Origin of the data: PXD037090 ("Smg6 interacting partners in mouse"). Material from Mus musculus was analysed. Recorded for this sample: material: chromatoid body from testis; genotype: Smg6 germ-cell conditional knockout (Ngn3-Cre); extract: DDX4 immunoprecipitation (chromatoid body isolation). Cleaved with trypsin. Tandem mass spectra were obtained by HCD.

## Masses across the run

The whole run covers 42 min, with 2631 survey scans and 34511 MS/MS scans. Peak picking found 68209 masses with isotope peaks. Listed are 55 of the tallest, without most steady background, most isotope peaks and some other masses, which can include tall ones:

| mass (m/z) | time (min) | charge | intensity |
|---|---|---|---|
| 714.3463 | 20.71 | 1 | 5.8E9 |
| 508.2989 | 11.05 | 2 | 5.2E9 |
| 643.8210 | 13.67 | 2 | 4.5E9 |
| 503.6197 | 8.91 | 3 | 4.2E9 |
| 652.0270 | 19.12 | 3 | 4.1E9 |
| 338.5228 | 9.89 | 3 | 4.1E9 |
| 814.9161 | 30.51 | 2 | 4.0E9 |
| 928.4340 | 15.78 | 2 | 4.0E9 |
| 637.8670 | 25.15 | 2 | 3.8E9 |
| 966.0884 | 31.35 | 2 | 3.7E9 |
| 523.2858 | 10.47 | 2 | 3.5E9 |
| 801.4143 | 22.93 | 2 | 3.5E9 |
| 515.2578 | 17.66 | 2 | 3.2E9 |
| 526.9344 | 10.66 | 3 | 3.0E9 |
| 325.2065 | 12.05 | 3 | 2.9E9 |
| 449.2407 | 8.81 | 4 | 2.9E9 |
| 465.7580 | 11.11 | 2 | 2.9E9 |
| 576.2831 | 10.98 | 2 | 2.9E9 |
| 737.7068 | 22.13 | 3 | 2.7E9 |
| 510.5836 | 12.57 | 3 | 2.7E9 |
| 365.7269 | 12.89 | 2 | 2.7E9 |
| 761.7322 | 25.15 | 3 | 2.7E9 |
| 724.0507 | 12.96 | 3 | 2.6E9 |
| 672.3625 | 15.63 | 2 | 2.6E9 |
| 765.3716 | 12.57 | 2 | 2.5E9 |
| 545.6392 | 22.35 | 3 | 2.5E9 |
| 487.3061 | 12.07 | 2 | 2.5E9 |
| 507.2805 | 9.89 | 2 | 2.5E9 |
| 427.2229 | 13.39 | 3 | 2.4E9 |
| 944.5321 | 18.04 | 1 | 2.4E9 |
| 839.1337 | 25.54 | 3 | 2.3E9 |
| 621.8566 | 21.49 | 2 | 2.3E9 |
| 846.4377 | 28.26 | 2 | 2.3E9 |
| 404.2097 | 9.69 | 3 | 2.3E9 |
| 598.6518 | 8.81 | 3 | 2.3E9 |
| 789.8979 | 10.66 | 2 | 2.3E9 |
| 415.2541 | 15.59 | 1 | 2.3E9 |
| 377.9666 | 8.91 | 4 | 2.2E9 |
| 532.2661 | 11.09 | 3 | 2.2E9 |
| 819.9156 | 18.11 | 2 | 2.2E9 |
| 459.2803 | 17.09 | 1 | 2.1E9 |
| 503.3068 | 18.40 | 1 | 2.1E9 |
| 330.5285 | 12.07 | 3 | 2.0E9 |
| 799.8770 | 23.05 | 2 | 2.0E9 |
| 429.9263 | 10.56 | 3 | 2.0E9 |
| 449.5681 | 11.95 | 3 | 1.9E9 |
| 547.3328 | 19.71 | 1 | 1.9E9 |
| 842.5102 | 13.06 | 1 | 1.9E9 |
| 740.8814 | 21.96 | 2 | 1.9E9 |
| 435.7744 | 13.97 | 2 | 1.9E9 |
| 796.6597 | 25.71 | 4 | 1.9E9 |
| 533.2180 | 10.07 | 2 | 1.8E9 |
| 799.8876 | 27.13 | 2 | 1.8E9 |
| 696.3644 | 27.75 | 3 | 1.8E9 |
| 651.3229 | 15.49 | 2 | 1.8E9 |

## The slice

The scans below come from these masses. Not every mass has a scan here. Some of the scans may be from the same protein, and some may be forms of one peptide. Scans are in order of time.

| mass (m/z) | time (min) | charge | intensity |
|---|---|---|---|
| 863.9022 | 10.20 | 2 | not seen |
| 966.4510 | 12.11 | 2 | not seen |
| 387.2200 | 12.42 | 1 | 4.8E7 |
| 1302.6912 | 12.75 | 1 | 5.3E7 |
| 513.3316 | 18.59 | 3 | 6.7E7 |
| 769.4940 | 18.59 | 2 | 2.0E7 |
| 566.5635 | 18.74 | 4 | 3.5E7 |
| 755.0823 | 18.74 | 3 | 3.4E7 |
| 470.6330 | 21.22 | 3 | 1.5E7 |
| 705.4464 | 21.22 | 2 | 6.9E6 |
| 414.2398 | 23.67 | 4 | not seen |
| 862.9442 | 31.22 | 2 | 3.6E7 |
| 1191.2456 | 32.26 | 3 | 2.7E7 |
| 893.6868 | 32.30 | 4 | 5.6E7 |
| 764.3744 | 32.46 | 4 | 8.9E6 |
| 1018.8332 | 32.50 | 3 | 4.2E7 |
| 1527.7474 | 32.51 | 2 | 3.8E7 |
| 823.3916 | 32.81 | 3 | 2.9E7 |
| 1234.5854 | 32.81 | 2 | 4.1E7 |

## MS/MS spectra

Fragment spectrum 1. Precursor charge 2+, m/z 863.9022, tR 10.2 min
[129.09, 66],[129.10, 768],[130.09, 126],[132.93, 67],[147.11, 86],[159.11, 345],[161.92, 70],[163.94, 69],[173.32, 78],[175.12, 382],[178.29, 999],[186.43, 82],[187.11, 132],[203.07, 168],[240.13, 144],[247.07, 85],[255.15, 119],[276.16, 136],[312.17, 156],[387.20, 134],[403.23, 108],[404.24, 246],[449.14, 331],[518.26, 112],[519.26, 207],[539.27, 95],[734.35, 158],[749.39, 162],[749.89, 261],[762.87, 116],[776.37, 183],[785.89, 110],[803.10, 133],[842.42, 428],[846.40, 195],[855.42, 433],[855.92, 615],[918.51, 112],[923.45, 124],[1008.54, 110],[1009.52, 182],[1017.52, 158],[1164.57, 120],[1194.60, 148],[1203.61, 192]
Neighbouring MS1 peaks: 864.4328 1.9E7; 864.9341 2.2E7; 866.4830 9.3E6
Matched peaks:
y1+ 147.11
y2+ 276.16
y6+ 776.37
y7+ 923.45
y12++ 762.87
b2+ 203.07
b4+ 449.14
y1-H2O+ 129.10
y1-NH3+ 130.09
Sequence: SDMDVQKFNEEKEK
Match probability: 90%
Protein: Predicted gene, 20814 (Gm20905, A0A087WRK1)

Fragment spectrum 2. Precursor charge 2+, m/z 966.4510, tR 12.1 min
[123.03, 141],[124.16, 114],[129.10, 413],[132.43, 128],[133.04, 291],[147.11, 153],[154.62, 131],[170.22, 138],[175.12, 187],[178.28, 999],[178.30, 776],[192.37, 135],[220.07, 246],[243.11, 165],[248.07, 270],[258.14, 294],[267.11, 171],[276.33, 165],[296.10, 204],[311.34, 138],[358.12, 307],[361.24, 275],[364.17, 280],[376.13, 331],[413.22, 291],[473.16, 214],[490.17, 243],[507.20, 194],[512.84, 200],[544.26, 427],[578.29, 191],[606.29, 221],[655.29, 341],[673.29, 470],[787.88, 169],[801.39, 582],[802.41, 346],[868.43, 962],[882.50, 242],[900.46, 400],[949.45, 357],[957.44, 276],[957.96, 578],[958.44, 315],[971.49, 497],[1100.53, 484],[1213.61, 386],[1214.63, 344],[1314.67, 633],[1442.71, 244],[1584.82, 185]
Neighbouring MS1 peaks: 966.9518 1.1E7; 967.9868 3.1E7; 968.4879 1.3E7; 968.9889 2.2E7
Matched peaks:
y1+ 147.11
y3+ 413.22
y4+ 544.26
y5+ 673.29
y6+ 801.39
y7+ 900.46
y8+ 971.49
y9+ 1100.53
y10+ 1213.61
y11+ 1314.67
y12+ 1442.71
b2+ 248.07
b3+ 376.13
b4+ 490.17
y1-H2O+ 129.10
y2-H2O+ 258.14
y5-H2O+ 655.29
b3-H2O+ 358.12
a1+ 133.04
a2+ 220.07
precursor-H2O++ 957.44
internal-QN 243.11
internal-HE 267.11
Sequence: C[Carbamidomethyl]SQNQTLEAVKEMHEK
Match probability: 99%
Protein: Predicted gene, 20814 (Gm20905, A0A087WRK1)

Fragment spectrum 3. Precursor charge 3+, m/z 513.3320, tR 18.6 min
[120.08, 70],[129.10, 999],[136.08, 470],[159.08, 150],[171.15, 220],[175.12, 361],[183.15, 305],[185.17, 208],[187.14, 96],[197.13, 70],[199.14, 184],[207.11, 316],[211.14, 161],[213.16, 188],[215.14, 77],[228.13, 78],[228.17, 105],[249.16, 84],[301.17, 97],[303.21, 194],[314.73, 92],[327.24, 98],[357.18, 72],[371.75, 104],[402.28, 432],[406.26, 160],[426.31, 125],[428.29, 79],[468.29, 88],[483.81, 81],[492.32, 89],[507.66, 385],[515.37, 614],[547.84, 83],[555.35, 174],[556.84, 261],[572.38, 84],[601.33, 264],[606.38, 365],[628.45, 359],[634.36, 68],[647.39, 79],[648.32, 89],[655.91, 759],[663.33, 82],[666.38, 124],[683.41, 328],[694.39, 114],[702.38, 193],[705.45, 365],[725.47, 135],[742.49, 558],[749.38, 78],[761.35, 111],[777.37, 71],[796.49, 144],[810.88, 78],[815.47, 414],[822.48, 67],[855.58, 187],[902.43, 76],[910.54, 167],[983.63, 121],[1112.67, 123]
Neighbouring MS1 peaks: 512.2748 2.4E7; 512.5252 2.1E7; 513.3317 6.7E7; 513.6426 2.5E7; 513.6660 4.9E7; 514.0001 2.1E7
Matched peaks:
y1+ 175.12
y2+ 303.21
y3+ 402.28
y4+ 515.37
y5+ 628.45
y5++ 314.73
y6+ 742.49
y6++ 371.75
y7+ 855.58
y7++ 428.29
y8+ 983.63
y8++ 492.32
y9+ 1112.67
y9++ 556.84
y10++ 606.38
y11++ 655.91
y12++ 705.45
b2+ 228.17
b3+ 327.24
b4+ 426.31
b5+ 555.35
b6+ 683.41
b7+ 796.49
b8+ 910.54
y6-NH3+ 725.47
y8-NH3++ 483.81
y9-H2O++ 547.84
b2-NH3+ 211.14
b6-NH3+ 666.38
precursor-NH3+++ 507.66
internal-VV-CO 171.15
internal-LV-CO 185.17
internal-VV 199.14
internal-LV 213.16
internal-LN 228.13
internal-VEQ 357.18
Sequence: KVVVEQLNLLVKR
Match probability: 99%
Protein: Mannose-6-phosphate isomerase (Mpi, Q924M7)

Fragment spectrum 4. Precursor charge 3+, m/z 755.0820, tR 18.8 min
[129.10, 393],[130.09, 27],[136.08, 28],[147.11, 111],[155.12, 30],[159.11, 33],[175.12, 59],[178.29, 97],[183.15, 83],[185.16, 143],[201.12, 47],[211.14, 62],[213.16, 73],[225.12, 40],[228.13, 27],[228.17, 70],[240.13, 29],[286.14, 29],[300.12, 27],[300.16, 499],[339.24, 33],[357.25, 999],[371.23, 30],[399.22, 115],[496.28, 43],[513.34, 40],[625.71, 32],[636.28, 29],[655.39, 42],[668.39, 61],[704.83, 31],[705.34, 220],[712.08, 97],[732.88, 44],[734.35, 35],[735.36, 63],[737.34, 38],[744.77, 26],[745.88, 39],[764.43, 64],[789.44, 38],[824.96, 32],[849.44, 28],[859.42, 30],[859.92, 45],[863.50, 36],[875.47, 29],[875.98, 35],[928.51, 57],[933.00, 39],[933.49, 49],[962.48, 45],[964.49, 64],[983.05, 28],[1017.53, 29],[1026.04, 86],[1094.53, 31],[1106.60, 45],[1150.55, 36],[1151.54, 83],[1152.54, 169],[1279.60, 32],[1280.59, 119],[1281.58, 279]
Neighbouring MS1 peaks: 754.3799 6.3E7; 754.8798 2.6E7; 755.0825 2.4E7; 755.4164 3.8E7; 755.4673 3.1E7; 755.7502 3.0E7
Matched peaks:
y1+ 147.11
y8+ 928.51
y13++ 732.88
y14++ 789.44
y15++ 824.96
y16++ 875.47
y17++ 933.00
y19++ 1026.04
b2+ 213.16
y1-H2O+ 129.10
y1-NH3+ 130.09
y19-NH3++ 1017.53
b5-H2O+ 496.28
a2+ 185.16
Sequence: VLSVDTALSIQAHPNKELAEK
Match probability: 90%
Protein: Mannose-6-phosphate isomerase (Mpi, Q924M7)

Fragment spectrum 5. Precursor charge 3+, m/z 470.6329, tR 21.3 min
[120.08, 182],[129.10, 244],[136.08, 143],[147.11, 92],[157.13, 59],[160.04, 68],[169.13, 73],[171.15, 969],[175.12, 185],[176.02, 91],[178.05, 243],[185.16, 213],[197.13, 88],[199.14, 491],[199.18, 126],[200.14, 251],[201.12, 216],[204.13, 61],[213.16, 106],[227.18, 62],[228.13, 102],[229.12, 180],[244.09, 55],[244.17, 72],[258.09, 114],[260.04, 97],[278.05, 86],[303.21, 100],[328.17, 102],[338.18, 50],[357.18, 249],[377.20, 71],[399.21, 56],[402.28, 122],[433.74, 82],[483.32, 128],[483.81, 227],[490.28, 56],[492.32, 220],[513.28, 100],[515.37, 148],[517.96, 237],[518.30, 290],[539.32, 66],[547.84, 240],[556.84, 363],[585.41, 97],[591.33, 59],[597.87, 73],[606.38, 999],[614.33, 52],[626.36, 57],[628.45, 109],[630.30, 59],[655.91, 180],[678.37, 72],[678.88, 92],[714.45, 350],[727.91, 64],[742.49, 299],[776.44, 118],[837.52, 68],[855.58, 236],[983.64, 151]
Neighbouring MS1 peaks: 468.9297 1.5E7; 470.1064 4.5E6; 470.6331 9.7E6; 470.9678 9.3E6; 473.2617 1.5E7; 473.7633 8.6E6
Relative to scan 3, the neutral mass is about 128.10 Da lighter. The peaks in common include that scan's y5+, y6+, y7+, y8+, y8++, y9++, y10++ and y11++. Shifted by that mass: scan 3's b3+ to 199.14 (b2+ here).
Matched peaks:
y1+ 175.12
y2+ 303.21
y3+ 402.28
y4+ 515.37
y5+ 628.45
y6+ 742.49
y7+ 855.58
y8+ 983.64
y8++ 492.32
y9++ 556.84
y10++ 606.38
y11++ 655.91
b2+ 199.14
y8-NH3++ 483.81
y9-H2O++ 547.84
y10-NH3++ 597.87
a2+ 171.15
internal-LV-CO 185.16
internal-LL-CO 199.18
internal-LN-CO 200.14
internal-VE-CO 201.12
internal-LV 213.16
internal-LL 227.18
internal-LN 228.13
internal-VE 229.12
internal-VEQ 357.18
Sequence: VVVEQLNLLVKR
Match probability: 99%
Protein: Mannose-6-phosphate isomerase (Mpi, Q924M7)

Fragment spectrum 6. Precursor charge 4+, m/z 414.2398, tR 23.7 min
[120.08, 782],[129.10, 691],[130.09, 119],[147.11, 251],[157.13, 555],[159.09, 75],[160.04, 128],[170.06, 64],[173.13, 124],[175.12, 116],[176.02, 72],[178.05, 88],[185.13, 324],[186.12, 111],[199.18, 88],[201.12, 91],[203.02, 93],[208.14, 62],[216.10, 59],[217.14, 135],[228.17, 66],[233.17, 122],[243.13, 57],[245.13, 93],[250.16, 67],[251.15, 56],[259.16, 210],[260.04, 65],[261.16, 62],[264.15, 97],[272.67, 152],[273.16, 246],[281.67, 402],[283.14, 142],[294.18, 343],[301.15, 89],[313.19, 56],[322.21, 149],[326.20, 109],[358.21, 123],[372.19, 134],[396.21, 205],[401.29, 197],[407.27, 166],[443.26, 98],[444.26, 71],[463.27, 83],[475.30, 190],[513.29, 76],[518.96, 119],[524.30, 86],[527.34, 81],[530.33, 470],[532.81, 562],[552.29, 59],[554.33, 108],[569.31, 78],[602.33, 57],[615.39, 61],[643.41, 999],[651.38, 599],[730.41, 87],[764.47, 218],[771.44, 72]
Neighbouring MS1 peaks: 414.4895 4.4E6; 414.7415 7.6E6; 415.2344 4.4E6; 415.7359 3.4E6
Matched peaks:
y1+ 147.11
y2+ 294.18
y3+ 407.27
y4+ 554.33
y5+ 651.38
y5++ 326.20
y6+ 764.47
y8++ 475.30
y9++ 532.81
y13+++ 518.96
b2+ 228.17
b4+ 443.26
y1-H2O+ 129.10
y1-NH3+ 130.09
y9-NH3++ 524.30
internal-N[Deamidated]GK 301.15
internal-LPF 358.21
imm. F 120.08
Sequence: VKNTFN[Deamidated]GKLPFLFK
Match probability: 99%
Protein: Mannose-6-phosphate isomerase (Mpi, Q924M7)

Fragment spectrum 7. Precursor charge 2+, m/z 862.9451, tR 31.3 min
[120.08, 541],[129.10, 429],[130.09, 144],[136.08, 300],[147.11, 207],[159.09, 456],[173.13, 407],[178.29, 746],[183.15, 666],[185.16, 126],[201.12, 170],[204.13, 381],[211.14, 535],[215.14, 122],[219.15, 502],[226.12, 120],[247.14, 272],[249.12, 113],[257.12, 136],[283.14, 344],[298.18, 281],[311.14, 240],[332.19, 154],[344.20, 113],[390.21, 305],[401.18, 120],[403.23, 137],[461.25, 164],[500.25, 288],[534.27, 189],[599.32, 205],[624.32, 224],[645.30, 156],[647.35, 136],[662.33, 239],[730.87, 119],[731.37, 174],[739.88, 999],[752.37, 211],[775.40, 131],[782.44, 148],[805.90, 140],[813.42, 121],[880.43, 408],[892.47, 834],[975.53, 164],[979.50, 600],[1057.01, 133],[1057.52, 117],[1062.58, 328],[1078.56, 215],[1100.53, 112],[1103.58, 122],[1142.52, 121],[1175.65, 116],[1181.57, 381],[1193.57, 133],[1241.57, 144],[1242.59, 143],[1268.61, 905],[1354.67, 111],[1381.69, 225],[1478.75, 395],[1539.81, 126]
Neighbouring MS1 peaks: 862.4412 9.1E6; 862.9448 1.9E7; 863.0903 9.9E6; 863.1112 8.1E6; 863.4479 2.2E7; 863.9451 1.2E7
Matched peaks:
y1+ 147.11
y2+ 204.13
y3+ 390.21
y4+ 461.25
y5+ 624.32
y6+ 752.37
y7+ 880.43
y8+ 979.50
y9+ 1078.56
y10+ 1181.57
y11+ 1268.61
y12+ 1381.69
y13+ 1478.75
y13++ 739.88
y14++ 813.42
b2+ 247.14
b3+ 344.20
y1-H2O+ 129.10
y1-NH3+ 130.09
y13-H2O++ 730.87
y13-NH3++ 731.37
a2+ 219.15
internal-LS-CO 173.13
internal-PL-CO 183.15
internal-LS 201.12
internal-PL 211.14
internal-QQ 257.12
internal-PLS 298.18
internal-PLSC 401.18
internal-PLSCV 500.25
internal-PLSCVV 599.32
imm. F 120.08
imm. Y 136.08
imm. W 159.09
Sequence: VFPLSCVVQQYAWGK
Match probability: 99%
Protein: Mannose-6-phosphate isomerase (Mpi, Q924M7)

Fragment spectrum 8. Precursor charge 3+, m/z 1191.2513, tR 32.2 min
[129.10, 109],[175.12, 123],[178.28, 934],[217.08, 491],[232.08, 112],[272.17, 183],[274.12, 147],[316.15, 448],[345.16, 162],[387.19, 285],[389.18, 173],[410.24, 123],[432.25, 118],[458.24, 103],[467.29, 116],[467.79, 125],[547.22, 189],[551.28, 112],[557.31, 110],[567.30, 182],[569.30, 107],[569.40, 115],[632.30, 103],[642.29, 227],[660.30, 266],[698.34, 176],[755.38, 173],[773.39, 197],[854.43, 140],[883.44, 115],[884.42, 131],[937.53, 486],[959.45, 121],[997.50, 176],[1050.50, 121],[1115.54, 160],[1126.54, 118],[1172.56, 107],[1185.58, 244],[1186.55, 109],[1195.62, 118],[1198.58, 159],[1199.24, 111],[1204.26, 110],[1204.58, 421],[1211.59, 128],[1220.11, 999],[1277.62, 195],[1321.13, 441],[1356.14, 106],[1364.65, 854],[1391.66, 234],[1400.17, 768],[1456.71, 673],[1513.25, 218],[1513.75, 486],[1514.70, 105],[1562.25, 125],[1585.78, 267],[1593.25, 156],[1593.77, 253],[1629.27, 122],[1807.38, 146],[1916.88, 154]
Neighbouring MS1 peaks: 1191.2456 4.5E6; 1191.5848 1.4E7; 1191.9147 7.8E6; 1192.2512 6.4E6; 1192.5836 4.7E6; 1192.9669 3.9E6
Matched peaks:
y1+ 175.12
y2+ 272.17
y5+ 567.30
y6+ 698.34
y7+ 884.42
y8+ 997.50
y9+ 1126.54
y13+ 1585.78
y16+ 1916.88
y21++ 1220.11
y22++ 1277.62
y23++ 1321.13
y24++ 1364.65
y25++ 1400.17
y26++ 1456.71
y27++ 1513.25
y28++ 1593.25
b2+ 217.08
b3+ 316.15
b4+ 387.19
b5+ 547.22
b6+ 660.30
b7+ 773.39
y21-NH3++ 1211.59
y24-NH3++ 1356.14
y25-NH3++ 1391.66
b6-H2O+ 642.29
b7-H2O+ 755.38
a6+ 632.30
precursor-NH3+++ 1185.58
internal-AC[Carbamidomethyl] 232.08
internal-C[Carbamidomethyl]L 274.12
internal-AC[Carbamidomethyl]L 345.16
internal-PLAQ 410.24
internal-AC[Carbamidomethyl]LL 458.24
y27++ isotope 1513.75
Sequence: SEVAC[Carbamidomethyl]LLASSDPLAQISEDKPYAELWMGTHPR
Match probability: 99%
Protein: Mannose-6-phosphate isomerase (Mpi, Q924M7)

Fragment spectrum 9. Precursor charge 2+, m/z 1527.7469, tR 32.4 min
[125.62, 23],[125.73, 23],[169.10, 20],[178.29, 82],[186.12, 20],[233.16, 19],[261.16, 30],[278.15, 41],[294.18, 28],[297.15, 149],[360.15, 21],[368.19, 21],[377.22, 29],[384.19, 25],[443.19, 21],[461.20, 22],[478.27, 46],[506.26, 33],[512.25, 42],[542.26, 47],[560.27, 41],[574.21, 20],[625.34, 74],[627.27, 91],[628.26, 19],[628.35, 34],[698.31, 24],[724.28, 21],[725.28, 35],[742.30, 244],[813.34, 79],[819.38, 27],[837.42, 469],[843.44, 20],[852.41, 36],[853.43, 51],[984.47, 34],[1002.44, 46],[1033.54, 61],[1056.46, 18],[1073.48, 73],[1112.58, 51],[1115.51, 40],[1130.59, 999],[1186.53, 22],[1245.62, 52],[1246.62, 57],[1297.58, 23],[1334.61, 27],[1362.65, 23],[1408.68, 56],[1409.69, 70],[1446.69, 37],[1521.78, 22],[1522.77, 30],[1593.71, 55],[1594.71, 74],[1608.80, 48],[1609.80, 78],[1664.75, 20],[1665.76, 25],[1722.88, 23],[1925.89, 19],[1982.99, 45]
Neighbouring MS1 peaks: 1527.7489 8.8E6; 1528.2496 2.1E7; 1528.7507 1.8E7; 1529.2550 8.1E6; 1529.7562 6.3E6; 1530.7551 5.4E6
Matched peaks:
y2+ 278.15
y3+ 377.22
y4+ 478.27
y5+ 625.34
y7+ 837.42
y9+ 1033.54
y10+ 1130.59
y11+ 1245.62
y12+ 1408.68
y14+ 1608.80
b2+ 261.16
b6+ 628.35
b8+ 843.44
b10+ 1073.48
b13+ 1446.69
y10-H2O+ 1112.58
b10-NH3+ 1056.46
a2+ 233.16
internal-AP 169.10
internal-PPV 294.18
internal-PAQ 297.15
internal-PDF 360.15
internal-APAQ 368.19
internal-PAQS 384.19
internal-PDFT 461.20
internal-PPVPD 506.26
internal-PAQSQ 512.25
internal-PDFTV 560.27
internal-PAQSQD 627.27
y11+ isotope 1246.62
y12+ isotope 1409.69
y14+ isotope 1609.80
Sequence: LFAPAQSQDDPYLSIYDPPVPDFTVMK
Match probability: 99%
Protein: Mannose-6-phosphate isomerase (Mpi, Q924M7)

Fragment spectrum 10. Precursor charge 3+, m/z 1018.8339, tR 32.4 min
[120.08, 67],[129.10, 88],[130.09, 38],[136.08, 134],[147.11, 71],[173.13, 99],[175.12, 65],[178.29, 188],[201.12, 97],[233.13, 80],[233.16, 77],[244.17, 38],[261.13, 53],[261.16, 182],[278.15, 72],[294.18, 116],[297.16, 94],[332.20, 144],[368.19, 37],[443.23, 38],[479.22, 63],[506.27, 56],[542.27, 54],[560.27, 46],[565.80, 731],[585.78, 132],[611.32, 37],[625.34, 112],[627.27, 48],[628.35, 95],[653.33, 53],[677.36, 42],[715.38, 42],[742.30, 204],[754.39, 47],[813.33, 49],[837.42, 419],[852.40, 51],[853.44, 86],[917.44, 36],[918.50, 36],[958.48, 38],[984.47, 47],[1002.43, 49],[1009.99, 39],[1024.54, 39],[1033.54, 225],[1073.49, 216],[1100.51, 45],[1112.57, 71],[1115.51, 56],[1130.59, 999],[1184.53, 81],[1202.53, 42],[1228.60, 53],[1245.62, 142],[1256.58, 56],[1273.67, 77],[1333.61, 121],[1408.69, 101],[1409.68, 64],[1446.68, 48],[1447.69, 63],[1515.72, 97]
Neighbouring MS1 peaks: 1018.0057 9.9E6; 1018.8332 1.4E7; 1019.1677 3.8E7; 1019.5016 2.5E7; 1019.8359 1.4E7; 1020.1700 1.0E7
Same neutral mass as scan 9, in a different charge state and at about the same time. Shared peaks include that scan's b13+, y2+, y5+, y7+, y9+, y10+, y11+ and y12+.
Matched peaks:
y1+ 147.11
y2+ 278.15
y5+ 625.34
y7+ 837.42
y9+ 1033.54
y10+ 1130.59
y10++ 565.80
y11+ 1245.62
y12+ 1408.69
b2+ 261.16
b3+ 332.20
b6+ 628.35
b7+ 715.38
b10+ 1073.49
b12+ 1333.61
b13+ 1446.68
y1-H2O+ 129.10
y1-NH3+ 130.09
y2-NH3+ 261.13
y11-NH3+ 1228.60
b6-NH3+ 611.32
b14-H2O+ 1515.72
a2+ 233.16
internal-LS-CO 173.13
internal-LS 201.12
internal-PPV 294.18
internal-PAQ 297.16
internal-APAQ 368.19
internal-SIYD 479.22
internal-PDFTV 560.27
internal-PAQSQD 627.27
internal-PPVPDF 653.33
imm. F 120.08
imm. Y 136.08
b13+ isotope 1447.69
Sequence: LFAPAQSQDDPYLSIYDPPVPDFTVMK
Match probability: 99%
Protein: Mannose-6-phosphate isomerase (Mpi, Q924M7)

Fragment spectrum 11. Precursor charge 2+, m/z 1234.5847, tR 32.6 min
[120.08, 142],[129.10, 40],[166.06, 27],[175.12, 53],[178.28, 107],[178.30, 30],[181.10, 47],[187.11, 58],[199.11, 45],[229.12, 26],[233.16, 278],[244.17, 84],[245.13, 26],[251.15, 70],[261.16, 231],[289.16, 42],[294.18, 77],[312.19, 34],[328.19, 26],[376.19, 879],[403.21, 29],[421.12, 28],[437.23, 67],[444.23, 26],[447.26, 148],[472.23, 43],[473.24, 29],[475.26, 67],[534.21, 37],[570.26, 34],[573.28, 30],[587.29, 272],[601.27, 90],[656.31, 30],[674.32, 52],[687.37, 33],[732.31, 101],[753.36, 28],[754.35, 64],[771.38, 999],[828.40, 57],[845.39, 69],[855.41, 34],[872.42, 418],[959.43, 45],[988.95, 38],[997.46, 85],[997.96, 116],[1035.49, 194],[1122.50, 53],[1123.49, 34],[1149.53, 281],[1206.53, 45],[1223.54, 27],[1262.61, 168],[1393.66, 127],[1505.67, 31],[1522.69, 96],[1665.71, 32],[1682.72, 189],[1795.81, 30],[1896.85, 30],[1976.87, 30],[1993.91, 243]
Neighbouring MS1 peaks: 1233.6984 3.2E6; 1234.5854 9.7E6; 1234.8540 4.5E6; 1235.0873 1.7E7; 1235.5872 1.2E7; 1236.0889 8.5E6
Matched peaks:
y1+ 175.12
y2+ 289.16
y3+ 403.21
y5+ 587.29
y6+ 674.32
y7+ 771.38
y8+ 872.42
y9+ 1035.49
y10+ 1149.53
y11+ 1262.61
y12+ 1393.66
y13+ 1522.69
y14+ 1682.72
y15+ 1795.81
y16+ 1896.85
y17+ 1993.91
y17++ 997.46
b2+ 261.16
b3+ 376.19
b4+ 475.26
y4-H2O+ 472.23
y5-NH3+ 570.26
y6-H2O+ 656.31
y7-H2O+ 753.36
y7-NH3+ 754.35
y13-NH3+ 1505.67
y14-NH3+ 1665.71
y17-NH3+ 1976.87
y17-NH3++ 988.95
a2+ 233.16
a4+ 447.26
internal-PT-H2O 181.10
internal-PT 199.11
internal-ID 229.12
internal-PTL-H2O 294.18
internal-PTL 312.19
internal-IDV 328.19
internal-C[Carbamidomethyl]EM 421.12
internal-LC[Carbamidomethyl]EM 534.21
internal-PTLC[Carbamidomethyl]E 601.27
internal-PTLC[Carbamidomethyl]EM 732.31
imm. F 120.08
y17++ isotope 997.96
Sequence: FIDVPTLC[Carbamidomethyl]EMLNYTPSPSNNR
Match probability: 99%
Protein: Mannose-6-phosphate isomerase (Mpi, Q924M7)

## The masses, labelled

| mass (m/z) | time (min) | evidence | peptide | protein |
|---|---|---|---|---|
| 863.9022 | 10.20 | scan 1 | SDMDVQKFNEEKEK | Predicted gene, 20814 (A0A087WRK1) |
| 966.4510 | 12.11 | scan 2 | C[Carbamidomethyl]SQNQTLEAVKEMHEK | Predicted gene, 20814 (A0A087WRK1) |
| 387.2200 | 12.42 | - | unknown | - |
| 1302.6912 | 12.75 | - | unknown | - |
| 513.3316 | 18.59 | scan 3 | KVVVEQLNLLVKR | Mpi |
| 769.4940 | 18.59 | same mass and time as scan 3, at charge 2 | KVVVEQLNLLVKR | Mpi |
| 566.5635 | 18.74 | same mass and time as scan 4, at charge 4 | VLSVDTALSIQAHPNKELAEK | Mpi |
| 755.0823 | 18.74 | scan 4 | VLSVDTALSIQAHPNKELAEK | Mpi |
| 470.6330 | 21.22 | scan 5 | VVVEQLNLLVKR | Mpi |
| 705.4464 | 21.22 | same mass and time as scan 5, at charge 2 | VVVEQLNLLVKR | Mpi |
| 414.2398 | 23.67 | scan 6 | VKNTFN[Deamidated]GKLPFLFK | Mpi |
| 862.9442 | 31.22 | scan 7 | VFPLSCVVQQYAWGK | Mpi |
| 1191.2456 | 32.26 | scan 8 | SEVAC[Carbamidomethyl]LLASSDPLAQISEDKPYAELWMGTHPR | Mpi |
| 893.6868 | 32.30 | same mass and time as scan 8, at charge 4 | SEVAC[Carbamidomethyl]LLASSDPLAQISEDKPYAELWMGTHPR | Mpi |
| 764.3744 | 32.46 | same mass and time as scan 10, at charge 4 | LFAPAQSQDDPYLSIYDPPVPDFTVMK | Mpi |
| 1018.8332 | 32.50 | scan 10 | LFAPAQSQDDPYLSIYDPPVPDFTVMK | Mpi |
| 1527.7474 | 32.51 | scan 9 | LFAPAQSQDDPYLSIYDPPVPDFTVMK | Mpi |
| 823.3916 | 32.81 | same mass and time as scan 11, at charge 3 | FIDVPTLC[Carbamidomethyl]EMLNYTPSPSNNR | Mpi |
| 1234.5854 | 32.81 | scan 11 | FIDVPTLC[Carbamidomethyl]EMLNYTPSPSNNR | Mpi |

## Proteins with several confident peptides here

- Scans 1 and 2: 2 peptides of Predicted gene, 20814 (Gm20905, A0A087WRK1). These scans cover residues 165-178 and 195-210 of its 222 residues.
- Scans 3, 4, 5, 6, 7, 8, 9, 10 and 11: 8 peptides of Mannose-6-phosphate isomerase (Mpi, Q924M7). These scans cover residues 6-20, 25-56, 86-120, 207-219 and 302-349 of its 423 residues.